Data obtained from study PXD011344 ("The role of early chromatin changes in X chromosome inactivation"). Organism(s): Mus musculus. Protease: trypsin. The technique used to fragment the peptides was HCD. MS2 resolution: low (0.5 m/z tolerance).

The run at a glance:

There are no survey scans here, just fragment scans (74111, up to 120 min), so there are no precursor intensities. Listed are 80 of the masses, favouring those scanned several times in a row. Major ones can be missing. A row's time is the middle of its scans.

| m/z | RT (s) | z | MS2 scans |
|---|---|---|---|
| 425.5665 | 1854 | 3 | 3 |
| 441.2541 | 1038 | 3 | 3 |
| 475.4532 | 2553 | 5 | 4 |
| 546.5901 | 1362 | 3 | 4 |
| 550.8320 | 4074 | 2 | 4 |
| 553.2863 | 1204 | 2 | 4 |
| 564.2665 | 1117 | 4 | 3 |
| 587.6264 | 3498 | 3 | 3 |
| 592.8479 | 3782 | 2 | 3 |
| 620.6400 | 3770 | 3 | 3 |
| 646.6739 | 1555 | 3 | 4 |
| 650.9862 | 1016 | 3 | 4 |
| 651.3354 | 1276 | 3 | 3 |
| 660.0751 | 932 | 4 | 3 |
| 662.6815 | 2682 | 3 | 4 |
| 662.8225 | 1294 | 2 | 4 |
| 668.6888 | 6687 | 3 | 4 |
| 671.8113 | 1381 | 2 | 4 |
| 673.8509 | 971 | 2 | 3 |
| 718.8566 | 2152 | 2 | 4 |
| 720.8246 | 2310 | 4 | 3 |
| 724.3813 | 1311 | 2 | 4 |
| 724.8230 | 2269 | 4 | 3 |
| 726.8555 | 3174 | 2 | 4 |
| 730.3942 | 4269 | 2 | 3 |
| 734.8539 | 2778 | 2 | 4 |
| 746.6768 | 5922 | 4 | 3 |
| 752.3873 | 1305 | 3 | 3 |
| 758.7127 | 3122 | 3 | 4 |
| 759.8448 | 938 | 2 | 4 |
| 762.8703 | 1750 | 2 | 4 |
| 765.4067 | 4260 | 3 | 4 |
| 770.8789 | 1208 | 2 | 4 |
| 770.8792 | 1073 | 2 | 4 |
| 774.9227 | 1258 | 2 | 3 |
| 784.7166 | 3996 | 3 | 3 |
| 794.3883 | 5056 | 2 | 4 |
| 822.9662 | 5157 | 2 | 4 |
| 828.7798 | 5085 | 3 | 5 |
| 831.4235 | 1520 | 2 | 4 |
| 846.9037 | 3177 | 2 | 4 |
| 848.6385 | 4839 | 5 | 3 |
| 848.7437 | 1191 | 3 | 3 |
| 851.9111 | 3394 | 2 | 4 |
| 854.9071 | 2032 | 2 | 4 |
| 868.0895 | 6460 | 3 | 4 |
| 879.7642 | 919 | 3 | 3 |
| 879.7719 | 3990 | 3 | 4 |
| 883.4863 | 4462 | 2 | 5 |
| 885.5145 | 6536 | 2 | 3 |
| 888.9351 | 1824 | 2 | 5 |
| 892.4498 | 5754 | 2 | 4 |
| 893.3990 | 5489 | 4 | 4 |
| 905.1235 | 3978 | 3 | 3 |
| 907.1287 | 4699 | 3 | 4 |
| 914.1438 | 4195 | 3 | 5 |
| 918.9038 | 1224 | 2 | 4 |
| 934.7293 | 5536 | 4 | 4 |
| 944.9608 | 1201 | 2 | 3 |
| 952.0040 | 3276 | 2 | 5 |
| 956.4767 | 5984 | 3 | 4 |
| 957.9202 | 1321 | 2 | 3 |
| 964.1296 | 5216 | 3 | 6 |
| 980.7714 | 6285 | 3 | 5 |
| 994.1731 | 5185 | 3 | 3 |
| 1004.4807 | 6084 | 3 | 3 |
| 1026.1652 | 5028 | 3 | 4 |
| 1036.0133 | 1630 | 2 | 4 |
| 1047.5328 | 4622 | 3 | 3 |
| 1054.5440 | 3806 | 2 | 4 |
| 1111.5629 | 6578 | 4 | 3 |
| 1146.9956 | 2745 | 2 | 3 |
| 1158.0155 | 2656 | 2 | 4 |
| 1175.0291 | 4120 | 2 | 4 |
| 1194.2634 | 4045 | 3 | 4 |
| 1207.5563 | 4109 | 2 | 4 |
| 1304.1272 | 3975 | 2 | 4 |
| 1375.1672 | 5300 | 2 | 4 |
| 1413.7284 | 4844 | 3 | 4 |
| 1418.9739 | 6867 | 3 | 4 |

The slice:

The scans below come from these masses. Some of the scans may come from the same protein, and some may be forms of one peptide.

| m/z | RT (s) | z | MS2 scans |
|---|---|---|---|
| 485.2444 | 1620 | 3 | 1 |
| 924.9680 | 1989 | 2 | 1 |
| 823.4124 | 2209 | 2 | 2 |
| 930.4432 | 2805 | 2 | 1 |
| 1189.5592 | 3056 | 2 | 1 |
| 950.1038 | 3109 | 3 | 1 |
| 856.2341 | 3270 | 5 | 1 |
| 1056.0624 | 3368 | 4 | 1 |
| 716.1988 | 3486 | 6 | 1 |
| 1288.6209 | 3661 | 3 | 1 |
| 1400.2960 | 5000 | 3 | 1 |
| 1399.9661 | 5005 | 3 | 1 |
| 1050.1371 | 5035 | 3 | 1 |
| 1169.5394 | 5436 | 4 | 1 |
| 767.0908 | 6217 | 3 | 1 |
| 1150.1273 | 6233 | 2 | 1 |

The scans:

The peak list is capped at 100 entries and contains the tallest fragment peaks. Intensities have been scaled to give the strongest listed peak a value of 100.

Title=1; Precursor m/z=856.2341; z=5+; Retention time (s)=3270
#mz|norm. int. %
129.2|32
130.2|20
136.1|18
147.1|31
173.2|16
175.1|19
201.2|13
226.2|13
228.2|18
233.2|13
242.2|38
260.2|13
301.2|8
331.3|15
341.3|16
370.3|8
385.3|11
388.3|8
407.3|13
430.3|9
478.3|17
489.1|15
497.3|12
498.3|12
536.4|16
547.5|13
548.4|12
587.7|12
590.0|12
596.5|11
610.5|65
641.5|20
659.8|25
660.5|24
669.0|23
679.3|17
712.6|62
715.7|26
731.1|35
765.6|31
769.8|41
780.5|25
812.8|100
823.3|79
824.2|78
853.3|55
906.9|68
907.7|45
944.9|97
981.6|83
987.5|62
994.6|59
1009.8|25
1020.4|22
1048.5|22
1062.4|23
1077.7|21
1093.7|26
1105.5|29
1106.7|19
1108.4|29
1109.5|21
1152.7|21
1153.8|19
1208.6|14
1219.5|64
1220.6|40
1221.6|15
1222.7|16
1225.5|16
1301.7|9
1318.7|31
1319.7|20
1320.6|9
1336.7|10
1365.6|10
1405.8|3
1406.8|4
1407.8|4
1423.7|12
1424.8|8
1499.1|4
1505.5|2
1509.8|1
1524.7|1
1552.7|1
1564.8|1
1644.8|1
Interpretation: IQVHYYEDGNVQLVSHKDVQDSVTVSNEVQTTKEFIK
Certainty: 0.99
Source protein: F-actin-capping protein subunit alpha-1 (Capza1, P47753)
Assignments:
mz,ion
147.1,y1
260.2,y2
407.3,y3
536.4,y4
765.6,y6
994.6,y8
1093.7,y9
547.5,y9^2+
1222.7,y10
1336.7,y11
669.0,y11^2+
1423.7,y12
712.6,y12^2+
906.9,y24^3+
944.9,y25^3+
987.5,y26^3+
242.2,b2
341.3,b3
478.3,b4
641.5,b5
1048.5,b8
1105.5,b9
1219.5,b10
610.5,b10^2+
1318.7,b11
659.8,b11^2+
780.5,b13^2+
1062.4,b28^3+
129.2,y1-H2O
1405.8,y12-H2O
1406.8,y12-NH3
1020.4,y27^3+ or a8
136.1,Imm-Y
1106.7,b9 iso1
1220.6,b10 iso1
1319.7,b11 iso1
1424.8,y12 iso1

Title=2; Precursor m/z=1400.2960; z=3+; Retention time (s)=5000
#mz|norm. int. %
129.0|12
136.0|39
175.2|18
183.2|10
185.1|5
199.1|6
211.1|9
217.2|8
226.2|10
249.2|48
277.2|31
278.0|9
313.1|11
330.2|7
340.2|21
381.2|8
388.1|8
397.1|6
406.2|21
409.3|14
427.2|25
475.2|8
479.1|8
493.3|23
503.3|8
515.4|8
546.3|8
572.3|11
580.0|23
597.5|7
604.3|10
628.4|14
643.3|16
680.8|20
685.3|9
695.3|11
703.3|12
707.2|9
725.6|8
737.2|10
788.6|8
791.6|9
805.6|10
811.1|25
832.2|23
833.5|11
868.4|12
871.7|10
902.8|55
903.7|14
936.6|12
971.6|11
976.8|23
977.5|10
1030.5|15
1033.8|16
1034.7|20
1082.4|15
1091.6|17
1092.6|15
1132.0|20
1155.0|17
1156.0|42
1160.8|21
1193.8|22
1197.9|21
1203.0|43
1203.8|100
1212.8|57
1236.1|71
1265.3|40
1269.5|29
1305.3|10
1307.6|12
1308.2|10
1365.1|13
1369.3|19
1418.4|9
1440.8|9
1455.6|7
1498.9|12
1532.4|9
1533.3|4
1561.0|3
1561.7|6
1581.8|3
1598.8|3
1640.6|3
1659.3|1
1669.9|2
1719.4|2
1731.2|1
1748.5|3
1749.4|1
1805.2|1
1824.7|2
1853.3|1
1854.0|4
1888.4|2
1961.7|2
Interpretation: YIESPLESESPN(deam)DSLILEDDSEDFISDNREENQNVR
Certainty: 0.60
Other possibilities: YIESPLESESPNDSLILEDDSEDFISDNREENQNVR isolated at M+1 (prob. 0.10)
Source protein: M-phase phosphoprotein 8 (Mphosph8, Q3TYA6), if the peptide is right
Assignments, assuming the first:
mz,ion
175.2,y1
580.0,y9^2+
680.8,y11^2+
811.1,y13^2+
868.4,y14^2+
976.8,y16^2+
1091.6,y18^2+
1156.0,y19^2+
1212.8,y20^2+
1269.5,y21^2+
1369.3,y23^2+
1640.6,y28^2+
1854.0,y32^2+
1236.1,y32^3+
1265.3,y33^3+
277.2,b2
406.2,b3
493.3,b4
703.3,b6
1455.6,y12-H2O
1082.4,y18-H2O^2+
475.2,b4-H2O
572.3,b5-H2O
685.3,b6-H2O
1030.5,b9-H2O
249.2,a2
388.1,y3 or b3-H2O
1203.8,y20-H2O^2+ or y31^3+
136.0,Imm-Y

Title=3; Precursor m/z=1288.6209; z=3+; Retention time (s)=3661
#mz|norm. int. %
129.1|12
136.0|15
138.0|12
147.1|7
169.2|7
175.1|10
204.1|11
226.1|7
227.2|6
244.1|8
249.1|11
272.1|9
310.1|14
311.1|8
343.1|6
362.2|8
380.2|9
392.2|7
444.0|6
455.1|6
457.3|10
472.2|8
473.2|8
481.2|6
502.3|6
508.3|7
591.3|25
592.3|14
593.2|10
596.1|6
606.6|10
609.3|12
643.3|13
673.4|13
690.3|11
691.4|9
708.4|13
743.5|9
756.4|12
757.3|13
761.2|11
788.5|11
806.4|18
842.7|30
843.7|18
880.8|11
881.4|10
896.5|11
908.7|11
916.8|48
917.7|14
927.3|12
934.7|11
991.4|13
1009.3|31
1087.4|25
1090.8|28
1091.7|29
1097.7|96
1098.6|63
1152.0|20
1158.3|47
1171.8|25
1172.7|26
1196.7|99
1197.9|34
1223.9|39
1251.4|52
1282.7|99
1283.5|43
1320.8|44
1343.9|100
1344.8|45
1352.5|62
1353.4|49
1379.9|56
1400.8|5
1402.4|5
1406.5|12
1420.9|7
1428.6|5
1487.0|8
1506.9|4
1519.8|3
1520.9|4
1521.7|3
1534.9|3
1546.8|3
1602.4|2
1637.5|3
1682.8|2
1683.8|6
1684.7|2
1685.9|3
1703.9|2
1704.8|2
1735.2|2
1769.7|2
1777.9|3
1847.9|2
Interpretation: YIDQEELNKTKPIWTRNPDDITQEEYGEFYK isolated at M+1
Certainty: 0.45
Source protein: Heat shock protein HSP 90-beta (Hsp90ab1, P11499), if the peptide is right
Assignments:
mz,ion
147.1,y1
310.1,y2
457.3,y3
643.3,y5
806.4,y6
1406.5,y11
1847.9,y15
1251.4,y20^2+
1487.0,y24^2+
1158.3,y28^3+
1196.7,y29^3+
392.2,b3
1171.8,b19^2+
1703.9,b28^2+
129.1,y1-H2O
1420.9,y23-H2O^2+
502.3,b4-H2O
249.1,a2
761.2,b6-NH3 or y12^2+
1282.7,precursor-H2O^3+
136.0,Imm-Y

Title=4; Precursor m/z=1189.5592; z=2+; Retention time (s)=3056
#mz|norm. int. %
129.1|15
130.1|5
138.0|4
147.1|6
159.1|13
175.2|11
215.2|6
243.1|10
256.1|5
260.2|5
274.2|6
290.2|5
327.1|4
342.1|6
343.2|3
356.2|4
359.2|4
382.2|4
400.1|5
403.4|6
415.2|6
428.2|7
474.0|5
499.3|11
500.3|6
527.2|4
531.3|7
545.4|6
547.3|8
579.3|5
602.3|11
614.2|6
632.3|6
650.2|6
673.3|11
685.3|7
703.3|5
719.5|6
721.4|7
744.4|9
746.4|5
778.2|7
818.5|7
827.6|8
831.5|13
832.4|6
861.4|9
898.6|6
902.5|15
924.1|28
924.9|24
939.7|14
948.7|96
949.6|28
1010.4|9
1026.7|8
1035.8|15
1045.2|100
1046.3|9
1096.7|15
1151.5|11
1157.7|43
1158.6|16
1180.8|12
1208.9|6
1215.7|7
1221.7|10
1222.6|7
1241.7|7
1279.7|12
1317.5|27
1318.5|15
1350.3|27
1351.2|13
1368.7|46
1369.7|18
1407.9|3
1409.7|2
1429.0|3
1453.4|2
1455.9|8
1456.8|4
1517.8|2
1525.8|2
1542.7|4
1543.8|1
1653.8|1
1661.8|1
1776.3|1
Interpretation: SVCPGTSGFSSPNPSAASAAAQEVR
Certainty: 0.99
Source protein: Cullin-4B (Cul4b, A2A432)
Assignments:
mz,ion
175.2,y1
274.2,y2
403.4,y3
531.3,y4
602.3,y5
673.3,y6
744.4,y7
831.5,y8
902.5,y9
1157.7,y12
579.3,y12^2+
1368.7,y14
1455.9,y15
1542.7,y16
1045.2,y22^2+
1096.7,y23^2+
290.2,b3
545.4,b6
632.3,b7
1010.4,b11
1221.7,b13
256.1,y2-H2O
527.2,b6-H2O
614.2,b7-H2O
818.5,b9-H2O
159.1,a2
359.2,a4
1180.8,precursor-H2O^2+
832.4,y8 iso1
1158.6,y12 iso1
1222.6,b13 iso1
1369.7,y14 iso1
1456.8,y15 iso1
1543.8,y16 iso1

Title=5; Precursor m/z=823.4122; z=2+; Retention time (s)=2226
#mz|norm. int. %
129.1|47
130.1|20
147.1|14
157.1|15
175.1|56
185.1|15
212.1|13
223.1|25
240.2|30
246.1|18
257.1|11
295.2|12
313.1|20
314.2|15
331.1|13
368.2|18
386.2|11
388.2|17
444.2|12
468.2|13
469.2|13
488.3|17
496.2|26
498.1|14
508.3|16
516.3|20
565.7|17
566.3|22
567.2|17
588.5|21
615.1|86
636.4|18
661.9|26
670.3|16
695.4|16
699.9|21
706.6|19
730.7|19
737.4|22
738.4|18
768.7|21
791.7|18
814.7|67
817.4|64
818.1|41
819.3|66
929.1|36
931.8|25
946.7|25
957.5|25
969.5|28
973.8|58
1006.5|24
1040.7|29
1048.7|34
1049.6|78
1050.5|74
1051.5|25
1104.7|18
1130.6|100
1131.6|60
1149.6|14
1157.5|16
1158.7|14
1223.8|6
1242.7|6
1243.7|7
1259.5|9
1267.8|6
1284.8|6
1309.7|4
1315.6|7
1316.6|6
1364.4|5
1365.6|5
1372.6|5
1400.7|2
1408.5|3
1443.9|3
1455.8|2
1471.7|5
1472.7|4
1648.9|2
Interpretation: KQGTTGPSTDIEGGAAR
Certainty: 0.55
Source protein: Per3 protein (Per3, B9EIT7), if the peptide is right
Assignments:
mz,ion
175.1,y1
246.1,y2
1130.6,y12
695.4,y15^2+
257.1,b2
516.3,b5
670.3,b7
973.8,b10
1400.7,b15
1471.7,b16
157.1,y1-H2O
1315.6,y14-NH3
240.2,b2-NH3
498.1,b5-H2O
488.3,a5
1443.9,a16
814.7,precursor-H2O^2+
1131.6,y12 iso1
1316.6,y14-NH3 iso1
1472.7,b16 iso1

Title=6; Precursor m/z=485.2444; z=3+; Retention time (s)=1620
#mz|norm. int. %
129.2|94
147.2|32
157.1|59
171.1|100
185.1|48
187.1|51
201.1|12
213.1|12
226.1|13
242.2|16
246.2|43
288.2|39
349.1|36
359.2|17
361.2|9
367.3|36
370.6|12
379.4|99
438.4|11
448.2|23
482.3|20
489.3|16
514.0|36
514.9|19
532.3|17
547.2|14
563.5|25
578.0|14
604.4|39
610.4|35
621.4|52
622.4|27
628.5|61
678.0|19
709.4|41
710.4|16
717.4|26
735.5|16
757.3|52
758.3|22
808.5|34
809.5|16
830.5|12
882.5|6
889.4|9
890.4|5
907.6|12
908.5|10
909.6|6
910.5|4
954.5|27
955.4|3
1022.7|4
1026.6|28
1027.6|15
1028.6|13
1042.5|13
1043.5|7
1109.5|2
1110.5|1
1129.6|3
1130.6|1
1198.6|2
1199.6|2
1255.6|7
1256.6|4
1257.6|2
Interpretation: no confident match

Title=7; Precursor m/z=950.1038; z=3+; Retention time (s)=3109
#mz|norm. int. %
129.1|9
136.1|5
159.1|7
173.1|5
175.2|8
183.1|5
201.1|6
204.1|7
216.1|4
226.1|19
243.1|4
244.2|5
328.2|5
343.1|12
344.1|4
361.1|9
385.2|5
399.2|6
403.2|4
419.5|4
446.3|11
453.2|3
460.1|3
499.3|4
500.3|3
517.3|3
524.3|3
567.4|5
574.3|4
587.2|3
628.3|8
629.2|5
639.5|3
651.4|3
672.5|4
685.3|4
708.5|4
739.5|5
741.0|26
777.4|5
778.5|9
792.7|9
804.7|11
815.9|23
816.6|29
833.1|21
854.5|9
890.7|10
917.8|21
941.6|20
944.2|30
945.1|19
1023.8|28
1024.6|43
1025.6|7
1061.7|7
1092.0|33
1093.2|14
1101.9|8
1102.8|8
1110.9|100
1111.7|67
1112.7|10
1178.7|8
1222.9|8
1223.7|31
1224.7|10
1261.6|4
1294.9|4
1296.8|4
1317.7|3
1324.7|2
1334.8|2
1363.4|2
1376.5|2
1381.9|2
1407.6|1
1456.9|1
Interpretation: EASDPQPEDVDGGLKSWRESCDSALR isolated at M+1
Certainty: 0.95
Source protein: F-actin-capping protein subunit alpha-1 (Capza1, P47753)
Assignments:
mz,ion
175.2,y1
446.3,y4
833.1,y15^2+
890.7,y16^2+
1110.9,y20^2+
741.0,y20^3+
815.9,y22^3+
201.1,b2
403.2,b4
628.3,b6
1092.0,b20^2+
183.1,b2-H2O
385.2,b4-H2O
173.1,a2
804.7,y14^2+ or b16-H2O^2+
159.1,Imm-W

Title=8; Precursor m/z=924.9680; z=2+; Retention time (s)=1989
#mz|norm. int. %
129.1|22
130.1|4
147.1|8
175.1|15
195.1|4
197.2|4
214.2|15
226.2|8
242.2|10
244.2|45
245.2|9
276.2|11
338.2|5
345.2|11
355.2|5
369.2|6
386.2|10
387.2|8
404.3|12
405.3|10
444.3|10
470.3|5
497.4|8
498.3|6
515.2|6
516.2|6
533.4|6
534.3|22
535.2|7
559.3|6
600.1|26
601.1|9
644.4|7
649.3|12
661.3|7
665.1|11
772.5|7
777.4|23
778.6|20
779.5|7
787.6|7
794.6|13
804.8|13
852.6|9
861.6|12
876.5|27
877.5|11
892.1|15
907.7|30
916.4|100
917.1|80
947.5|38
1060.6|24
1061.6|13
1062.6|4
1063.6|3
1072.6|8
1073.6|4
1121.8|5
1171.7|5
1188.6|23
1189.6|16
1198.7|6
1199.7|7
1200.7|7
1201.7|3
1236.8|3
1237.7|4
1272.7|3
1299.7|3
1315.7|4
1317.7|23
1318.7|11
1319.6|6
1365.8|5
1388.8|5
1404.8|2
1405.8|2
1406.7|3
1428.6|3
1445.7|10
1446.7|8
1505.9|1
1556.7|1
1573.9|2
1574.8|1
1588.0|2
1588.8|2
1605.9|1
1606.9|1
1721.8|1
Interpretation: KFQQEQLAVQDEMVR
Certainty: 0.99
Source protein: MICOS complex subunit Mic25 (Chchd6, Q91VN4)
Assignments:
mz,ion
175.1,y1
534.3,y4
649.3,y5
777.4,y6
876.5,y7
947.5,y8
1060.6,y9
1188.6,y10
1317.7,y11
1445.7,y12
787.6,y13^2+
276.2,b2
404.3,b3
661.3,b5
1072.6,b9
1315.7,b11
1171.7,y10-NH3
1299.7,y11-H2O
1428.6,y12-NH3
1556.7,y13-NH3
386.2,b3-H2O
515.2,b4-NH3
644.4,b5-NH3
772.5,b6-NH3
916.4,precursor-H2O^2+
535.2,y4 iso1
877.5,y7 iso1
1061.6,y9 iso1
1073.6,b9 iso1
1189.6,y10 iso1
1318.7,y11 iso1
1446.7,y12 iso1

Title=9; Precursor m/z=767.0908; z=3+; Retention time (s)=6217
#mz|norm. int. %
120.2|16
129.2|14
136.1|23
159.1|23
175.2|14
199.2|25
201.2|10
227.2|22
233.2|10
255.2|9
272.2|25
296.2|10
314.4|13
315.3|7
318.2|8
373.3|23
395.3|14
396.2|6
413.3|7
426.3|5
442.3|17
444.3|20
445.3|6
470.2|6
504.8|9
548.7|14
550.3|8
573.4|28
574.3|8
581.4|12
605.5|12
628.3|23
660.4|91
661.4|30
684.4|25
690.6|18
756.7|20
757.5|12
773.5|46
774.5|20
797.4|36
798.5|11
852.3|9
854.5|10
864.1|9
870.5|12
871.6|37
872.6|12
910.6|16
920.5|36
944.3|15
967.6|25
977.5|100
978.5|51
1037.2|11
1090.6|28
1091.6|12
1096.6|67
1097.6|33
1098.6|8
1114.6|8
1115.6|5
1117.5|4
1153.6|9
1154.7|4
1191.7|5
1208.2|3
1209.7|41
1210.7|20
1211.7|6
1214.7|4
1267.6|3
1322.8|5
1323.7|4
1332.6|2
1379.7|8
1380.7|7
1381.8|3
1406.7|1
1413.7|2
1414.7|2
Interpretation: ILSVPKVDDEILGFISEATPR
Certainty: 0.99
Source protein: Lamina-associated polypeptide 2, isoforms alpha/zeta (Tmpo, Q61033)
Assignments:
mz,ion
175.2,y1
272.2,y2
373.3,y3
444.3,y4
573.4,y5
660.4,y6
773.5,y7
920.5,y8
977.5,y9
1090.6,y10
1332.6,y12
944.3,y17^2+
1037.2,y19^2+
227.2,b2
413.3,b4
967.6,b9
1096.6,b10
548.7,b10^2+
1209.7,b11
605.5,b11^2+
1322.8,b12
1379.7,b13
690.6,b13^2+
864.1,b16^2+
255.2,y2-NH3
426.3,y4-H2O
296.2,b3-H2O
395.3,b4-H2O
1191.7,b11-H2O
199.2,a2
120.2,Imm-F
445.3,y4 iso1
574.3,y5 iso1
661.4,y6 iso1
774.5,y7 iso1
978.5,y9 iso1
1091.6,y10 iso1
1097.6,b10 iso1
1210.7,b11 iso1
1323.7,b12 iso1
1380.7,b13 iso1

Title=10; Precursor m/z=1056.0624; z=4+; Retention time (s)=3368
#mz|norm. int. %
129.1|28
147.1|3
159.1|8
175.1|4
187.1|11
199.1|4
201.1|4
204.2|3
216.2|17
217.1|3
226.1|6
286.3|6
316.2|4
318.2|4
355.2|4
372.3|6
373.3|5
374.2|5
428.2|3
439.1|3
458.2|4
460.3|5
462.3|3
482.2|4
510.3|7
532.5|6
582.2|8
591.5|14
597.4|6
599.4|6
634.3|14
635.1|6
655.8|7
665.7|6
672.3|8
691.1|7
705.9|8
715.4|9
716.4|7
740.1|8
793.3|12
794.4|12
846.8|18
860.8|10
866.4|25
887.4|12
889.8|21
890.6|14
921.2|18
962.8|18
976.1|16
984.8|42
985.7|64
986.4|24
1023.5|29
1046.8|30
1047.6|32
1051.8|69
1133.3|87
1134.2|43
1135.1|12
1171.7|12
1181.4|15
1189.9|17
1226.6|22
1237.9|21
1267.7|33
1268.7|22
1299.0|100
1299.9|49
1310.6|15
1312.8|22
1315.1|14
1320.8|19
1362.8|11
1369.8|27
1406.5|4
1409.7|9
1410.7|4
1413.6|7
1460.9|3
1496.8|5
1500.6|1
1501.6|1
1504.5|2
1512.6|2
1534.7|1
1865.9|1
Interpretation: SVVSHSLTTLGVEVSKPPPQHDKIEASEPSFPLHESILK isolated at M+1
Certainty: 0.90
Source protein: Lamina-associated polypeptide 2, isoforms alpha/zeta (Tmpo, Q61033)
Assignments:
mz,ion
147.1,y1
460.3,y4
1267.7,y11
634.3,y11^2+
1299.0,y23^2+
866.4,y23^3+
1362.8,y24^2+
1406.5,y25^2+
1237.9,y34^3+
1312.8,y36^3+
187.1,b2
286.3,b3
510.3,b5
597.4,b6
1181.4,b12
591.5,b12^2+
1310.6,b13
655.8,b13^2+
1409.7,b14
1496.8,b15
846.8,b24^3+
889.8,b25^3+
1046.8,b30^3+
129.1,y1-H2O
793.3,b8-H2O
159.1,a2
482.2,a5
1051.8,precursor-H2O^4+
1268.7,y11 iso1
1410.7,b14 iso1

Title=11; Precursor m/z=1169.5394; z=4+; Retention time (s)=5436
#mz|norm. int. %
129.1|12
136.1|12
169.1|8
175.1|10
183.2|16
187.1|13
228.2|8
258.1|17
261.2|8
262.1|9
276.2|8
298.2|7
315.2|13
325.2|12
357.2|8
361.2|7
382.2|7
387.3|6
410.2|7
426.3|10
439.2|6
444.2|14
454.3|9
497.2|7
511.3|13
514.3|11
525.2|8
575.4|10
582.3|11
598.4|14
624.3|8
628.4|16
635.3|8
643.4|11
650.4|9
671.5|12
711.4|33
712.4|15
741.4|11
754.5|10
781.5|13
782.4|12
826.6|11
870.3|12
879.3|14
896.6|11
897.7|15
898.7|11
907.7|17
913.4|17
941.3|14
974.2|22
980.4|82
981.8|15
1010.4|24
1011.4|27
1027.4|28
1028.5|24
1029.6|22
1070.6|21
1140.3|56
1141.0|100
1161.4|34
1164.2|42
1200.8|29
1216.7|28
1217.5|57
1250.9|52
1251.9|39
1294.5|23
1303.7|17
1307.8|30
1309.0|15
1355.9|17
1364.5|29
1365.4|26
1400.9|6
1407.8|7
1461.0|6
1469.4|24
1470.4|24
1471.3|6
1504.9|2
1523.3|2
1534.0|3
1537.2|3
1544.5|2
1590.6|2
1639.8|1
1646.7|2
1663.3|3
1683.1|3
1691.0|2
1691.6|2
Interpretation: YDMNFNQNPAVGEQEPINLTEN(deam)FQSTDYKESLMDLSHLNK
Certainty: 0.30
Other possibilities: YDMNFNQNPAVGEQEPINLTENFQ(deam)STDYKESLMDLSHLNK (prob. 0.25); YDMNFNQNPAVGEQEPINLTENFQSTDYKESLMDLSHLNK isolated at M+1 (prob. 0.15)
Source protein: Zinc finger protein 655 (Znf655, Q9CZP3), if the peptide is right
Assignments, assuming the first:
mz,ion
511.3,y4
598.4,y5
711.4,y6
826.6,y7
1070.6,y9
897.7,y15^2+
941.3,y16^2+
1200.8,y20^2+
1250.9,y21^2+
1307.8,y22^2+
1364.5,y23^2+
980.4,y25^3+
1691.6,y29^2+
410.2,b3
913.4,b7
1027.4,b8
1294.5,b11
129.1,y1-H2O
357.2,y3-NH3
1355.9,y23-H2O^2+
1010.4,b8-NH3
1590.6,b14-H2O
382.2,a3
136.1,Imm-Y
712.4,y6 iso1

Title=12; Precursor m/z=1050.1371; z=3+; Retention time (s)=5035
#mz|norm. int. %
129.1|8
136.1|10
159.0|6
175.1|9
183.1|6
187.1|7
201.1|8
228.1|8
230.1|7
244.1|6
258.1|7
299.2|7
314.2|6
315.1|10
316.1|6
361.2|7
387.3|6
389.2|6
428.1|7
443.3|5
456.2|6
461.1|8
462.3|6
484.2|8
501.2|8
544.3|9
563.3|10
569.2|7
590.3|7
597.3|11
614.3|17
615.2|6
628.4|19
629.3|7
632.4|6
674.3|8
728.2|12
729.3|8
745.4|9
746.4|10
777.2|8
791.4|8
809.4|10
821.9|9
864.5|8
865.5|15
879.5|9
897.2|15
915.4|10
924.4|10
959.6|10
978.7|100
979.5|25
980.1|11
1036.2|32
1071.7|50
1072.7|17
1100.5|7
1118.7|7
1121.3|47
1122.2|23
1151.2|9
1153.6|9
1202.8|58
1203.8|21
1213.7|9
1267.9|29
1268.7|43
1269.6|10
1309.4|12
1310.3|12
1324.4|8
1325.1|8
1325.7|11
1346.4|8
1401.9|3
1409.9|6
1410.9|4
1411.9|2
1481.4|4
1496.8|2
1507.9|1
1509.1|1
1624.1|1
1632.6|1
Interpretation: ADAENLMYVADPESFEVNTKDMDSTLSR
Certainty: 0.99
Source protein: Protein ECT2 (Ect2, Q07139)
Assignments:
mz,ion
175.1,y1
563.3,y5
809.4,y7
924.4,y8
1153.6,y10
821.9,y14^2+
865.5,y15^2+
978.7,y17^2+
1036.2,y18^2+
1071.7,y19^2+
1121.3,y20^2+
1202.8,y21^2+
1325.1,y23^2+
187.1,b2
258.1,b3
387.3,b4
501.2,b5
614.3,b6
745.4,b7
244.1,y2-H2O
791.4,y7-H2O
484.2,b5-NH3
728.2,b7-NH3
159.0,a2
230.1,a3
597.3,b6-NH3 or b11^2+
1267.9,y22^2+ or y11
136.1,Imm-Y
615.2,b6 iso1

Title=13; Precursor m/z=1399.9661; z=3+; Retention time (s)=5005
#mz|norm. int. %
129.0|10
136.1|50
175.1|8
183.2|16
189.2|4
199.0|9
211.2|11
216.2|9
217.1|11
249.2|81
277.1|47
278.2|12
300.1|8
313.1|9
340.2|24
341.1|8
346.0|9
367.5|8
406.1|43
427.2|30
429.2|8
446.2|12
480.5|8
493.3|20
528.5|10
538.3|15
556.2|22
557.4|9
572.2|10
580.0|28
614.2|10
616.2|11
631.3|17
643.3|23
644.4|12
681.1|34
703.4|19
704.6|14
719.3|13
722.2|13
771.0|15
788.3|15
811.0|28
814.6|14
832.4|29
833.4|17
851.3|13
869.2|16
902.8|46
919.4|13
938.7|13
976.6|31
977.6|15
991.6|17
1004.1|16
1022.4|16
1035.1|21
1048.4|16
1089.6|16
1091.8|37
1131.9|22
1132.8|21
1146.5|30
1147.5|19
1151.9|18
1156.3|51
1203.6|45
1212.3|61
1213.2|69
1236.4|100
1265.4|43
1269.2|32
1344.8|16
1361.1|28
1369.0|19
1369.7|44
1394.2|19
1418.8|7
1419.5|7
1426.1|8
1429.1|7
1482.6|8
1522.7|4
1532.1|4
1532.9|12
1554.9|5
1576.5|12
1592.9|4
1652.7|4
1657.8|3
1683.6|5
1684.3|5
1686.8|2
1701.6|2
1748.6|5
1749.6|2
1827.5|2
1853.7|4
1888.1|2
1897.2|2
Interpretation: YIESPLESESPNDSLILEDDSEDFISDNREENQNVR
Certainty: 0.99
Source protein: M-phase phosphoprotein 8 (Mphosph8, Q3TYA6)
Assignments:
mz,ion
175.1,y1
580.0,y9^2+
681.1,y11^2+
811.0,y13^2+
976.6,y16^2+
1091.8,y18^2+
1156.3,y19^2+
771.0,y19^3+
1212.3,y20^2+
1269.2,y21^2+
1369.0,y23^2+
1532.1,y26^2+
1683.6,y29^2+
1748.6,y30^2+
1853.7,y32^2+
1236.4,y32^3+
277.1,b2
406.1,b3
493.3,b4
703.4,b6
832.4,b7
919.4,b8
1048.4,b9
1419.5,b25^2+
572.2,b5-H2O
249.2,a2
1203.6,y31^3+ or y20-H2O^2+
1394.2,precursor-H2O^3+
136.1,Imm-Y
833.4,b7 iso1

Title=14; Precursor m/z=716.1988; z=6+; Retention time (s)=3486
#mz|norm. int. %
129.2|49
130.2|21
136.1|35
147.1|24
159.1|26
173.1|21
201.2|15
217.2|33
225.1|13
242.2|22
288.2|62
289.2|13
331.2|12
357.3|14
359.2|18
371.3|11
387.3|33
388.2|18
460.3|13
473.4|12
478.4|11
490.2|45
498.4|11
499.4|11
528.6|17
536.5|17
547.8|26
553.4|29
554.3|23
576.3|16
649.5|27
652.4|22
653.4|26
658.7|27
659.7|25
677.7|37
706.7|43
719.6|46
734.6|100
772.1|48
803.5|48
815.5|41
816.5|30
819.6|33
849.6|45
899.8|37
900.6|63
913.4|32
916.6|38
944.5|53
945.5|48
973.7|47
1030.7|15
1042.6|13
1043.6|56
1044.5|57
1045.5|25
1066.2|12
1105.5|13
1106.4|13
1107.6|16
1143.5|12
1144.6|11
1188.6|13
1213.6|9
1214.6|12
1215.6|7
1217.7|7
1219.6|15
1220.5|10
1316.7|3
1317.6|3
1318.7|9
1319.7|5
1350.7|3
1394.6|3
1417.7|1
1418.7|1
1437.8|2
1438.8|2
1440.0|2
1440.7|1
Interpretation: IQVHYYEDGNVQLVSHKDVQDSVTVSNEIQTTKEFIK isolated at M+1
Certainty: 0.85
Source protein: a variant or close relative of F-actin-capping protein subunit alpha-1 (Capza1, P47753)
Assignments:
mz,ion
147.1,y1
536.5,y4
1107.6,y9
1350.7,y11
1437.8,y12
719.6,y12^2+
819.6,y14^2+
849.6,y22^3+
1217.7,y32^3+
242.2,b2
478.4,b4
1105.5,b9
553.4,b9^2+
1219.6,b10
1318.7,b11
129.2,y1-H2O
225.1,b2-NH3
460.3,b4-H2O
136.1,Imm-Y
1220.5,b10 iso1
1319.7,b11 iso1
1438.8,y12 iso1

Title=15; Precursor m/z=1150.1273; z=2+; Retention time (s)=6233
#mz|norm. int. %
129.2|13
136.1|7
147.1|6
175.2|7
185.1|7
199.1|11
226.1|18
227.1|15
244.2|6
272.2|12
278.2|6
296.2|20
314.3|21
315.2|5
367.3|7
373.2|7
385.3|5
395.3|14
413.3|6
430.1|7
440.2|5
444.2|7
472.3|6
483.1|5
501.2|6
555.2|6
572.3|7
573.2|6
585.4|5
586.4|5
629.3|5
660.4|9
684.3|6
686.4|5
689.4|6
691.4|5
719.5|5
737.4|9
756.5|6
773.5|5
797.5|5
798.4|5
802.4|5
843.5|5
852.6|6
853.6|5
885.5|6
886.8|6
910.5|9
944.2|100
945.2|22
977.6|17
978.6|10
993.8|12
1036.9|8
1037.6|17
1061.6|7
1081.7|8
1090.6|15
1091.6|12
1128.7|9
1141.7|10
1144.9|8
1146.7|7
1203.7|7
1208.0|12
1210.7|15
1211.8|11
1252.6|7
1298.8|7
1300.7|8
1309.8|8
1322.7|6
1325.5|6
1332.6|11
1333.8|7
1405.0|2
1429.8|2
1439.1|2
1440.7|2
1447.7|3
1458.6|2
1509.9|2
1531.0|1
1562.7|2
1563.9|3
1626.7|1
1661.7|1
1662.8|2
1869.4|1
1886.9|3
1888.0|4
The same neutral mass as scan 9, at another charge and at about the same time. Shared peaks include scan 9's y4, y6, y7, y9, y10, y12, y17^2+ and y19^2+.
Interpretation: ILSVPKVDDEILGFISEATPR
Certainty: 0.99
Source protein: Lamina-associated polypeptide 2, isoforms alpha/zeta (Tmpo, Q61033)
Assignments:
mz,ion
175.2,y1
272.2,y2
373.2,y3
444.2,y4
660.4,y6
773.5,y7
977.6,y9
1090.6,y10
1203.7,y11
1332.6,y12
1447.7,y13
1886.9,y17
944.2,y17^2+
993.8,y18^2+
1036.9,y19^2+
227.1,b2
314.3,b3
413.3,b4
737.4,b7
852.6,b8
1322.7,b12
555.2,y5-H2O
756.5,y7-NH3
1429.8,y13-H2O
296.2,b3-H2O
395.3,b4-H2O
719.5,b7-H2O
1509.9,b14-NH3
199.1,a2
385.3,a4
978.6,y9 iso1
1091.6,y10 iso1
1333.8,y12 iso1

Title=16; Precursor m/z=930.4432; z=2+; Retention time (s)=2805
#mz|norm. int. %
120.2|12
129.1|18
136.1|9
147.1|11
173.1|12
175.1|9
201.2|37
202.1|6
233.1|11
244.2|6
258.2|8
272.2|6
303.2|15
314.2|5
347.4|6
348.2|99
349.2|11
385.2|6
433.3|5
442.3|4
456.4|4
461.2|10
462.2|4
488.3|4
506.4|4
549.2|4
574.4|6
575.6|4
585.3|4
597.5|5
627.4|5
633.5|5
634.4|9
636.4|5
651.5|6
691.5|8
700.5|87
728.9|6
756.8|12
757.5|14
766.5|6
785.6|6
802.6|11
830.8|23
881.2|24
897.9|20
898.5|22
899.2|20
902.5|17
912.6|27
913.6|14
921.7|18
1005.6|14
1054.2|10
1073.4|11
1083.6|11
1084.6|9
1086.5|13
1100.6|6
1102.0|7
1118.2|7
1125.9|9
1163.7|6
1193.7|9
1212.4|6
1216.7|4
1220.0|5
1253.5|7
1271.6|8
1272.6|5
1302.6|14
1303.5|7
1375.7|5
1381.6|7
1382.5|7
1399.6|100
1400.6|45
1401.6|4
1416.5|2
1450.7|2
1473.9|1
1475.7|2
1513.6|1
Interpretation: SLFIPSESSYDRCVEK
Certainty: 0.99
Source protein: Lamina-associated polypeptide 2, isoforms alpha/zeta (Tmpo, Q61033)
Assignments:
mz,ion
147.1,y1
634.4,y5
912.6,y7
1086.5,y9
1302.6,y11
1399.6,y12
700.5,y12^2+
756.8,y13^2+
830.8,y14^2+
201.2,b2
348.2,b3
129.1,y1-H2O
258.2,y2-H2O
1381.6,y12-H2O
691.5,y12-H2O^2+
627.4,b6-H2O
173.1,a2
433.3,a4
1083.6,a10
461.2,b4 or y4-NH3
921.7,precursor-H2O^2+
120.2,Imm-F
136.1,Imm-Y
913.6,y7 iso1
1303.5,y11 iso1
1400.6,y12 iso1

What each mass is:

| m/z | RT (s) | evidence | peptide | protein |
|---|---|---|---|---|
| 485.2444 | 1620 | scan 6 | unknown | - |
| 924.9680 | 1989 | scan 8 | KFQQEQLAVQDEMVR | Chchd6 |
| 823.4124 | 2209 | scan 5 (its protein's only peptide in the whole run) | KQGTTGPSTDIEGGAAR (uncertain) | Per3, if the peptide is right (rests on one peptide) |
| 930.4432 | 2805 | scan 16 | SLFIPSESSYDRCVEK | Tmpo |
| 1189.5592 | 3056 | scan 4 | SVCPGTSGFSSPNPSAASAAAQEVR | Cul4b |
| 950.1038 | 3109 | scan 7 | EASDPQPEDVDGGLKSWRESCDSALR isolated at M+1 | Capza1 |
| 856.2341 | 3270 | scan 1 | IQVHYYEDGNVQLVSHKDVQDSVTVSNEVQTTKEFIK | Capza1 |
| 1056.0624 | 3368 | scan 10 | SVVSHSLTTLGVEVSKPPPQHDKIEASEPSFPLHESILK isolated at M+1 | Tmpo |
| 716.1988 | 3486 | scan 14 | IQVHYYEDGNVQLVSHKDVQDSVTVSNEIQTTKEFIK isolated at M+1 | a variant or close relative of Capza1 |
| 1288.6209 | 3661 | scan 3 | YIDQEELNKTKPIWTRNPDDITQEEYGEFYK isolated at M+1 (only a guess) | Hsp90ab1, if the peptide is right |
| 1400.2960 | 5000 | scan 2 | YIESPLESESPN(deam)DSLILEDDSEDFISDNREENQNVR (uncertain) | Mphosph8, if the peptide is right |
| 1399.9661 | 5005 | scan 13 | YIESPLESESPNDSLILEDDSEDFISDNREENQNVR | Mphosph8 |
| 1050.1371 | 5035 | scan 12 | ADAENLMYVADPESFEVNTKDMDSTLSR | Ect2 |
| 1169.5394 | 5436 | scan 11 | YDMNFNQNPAVGEQEPINLTEN(deam)FQSTDYKESLMDLSHLNK (only a guess) | Znf655, if the peptide is right |
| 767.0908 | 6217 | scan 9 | ILSVPKVDDEILGFISEATPR | Tmpo |
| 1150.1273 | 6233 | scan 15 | ILSVPKVDDEILGFISEATPR | Tmpo |

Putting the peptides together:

- Scans 1, 7 and 14: 3 peptides of F-actin-capping protein subunit alpha-1 (Capza1, P47753) or of its close relatives.
- Scans 9, 10, 15 and 16: 3 peptides of Lamina-associated polypeptide 2, isoforms alpha/zeta (Tmpo, Q61033). These scans cover residues 273-288, 461-499 and 529-549 of its 693 residues.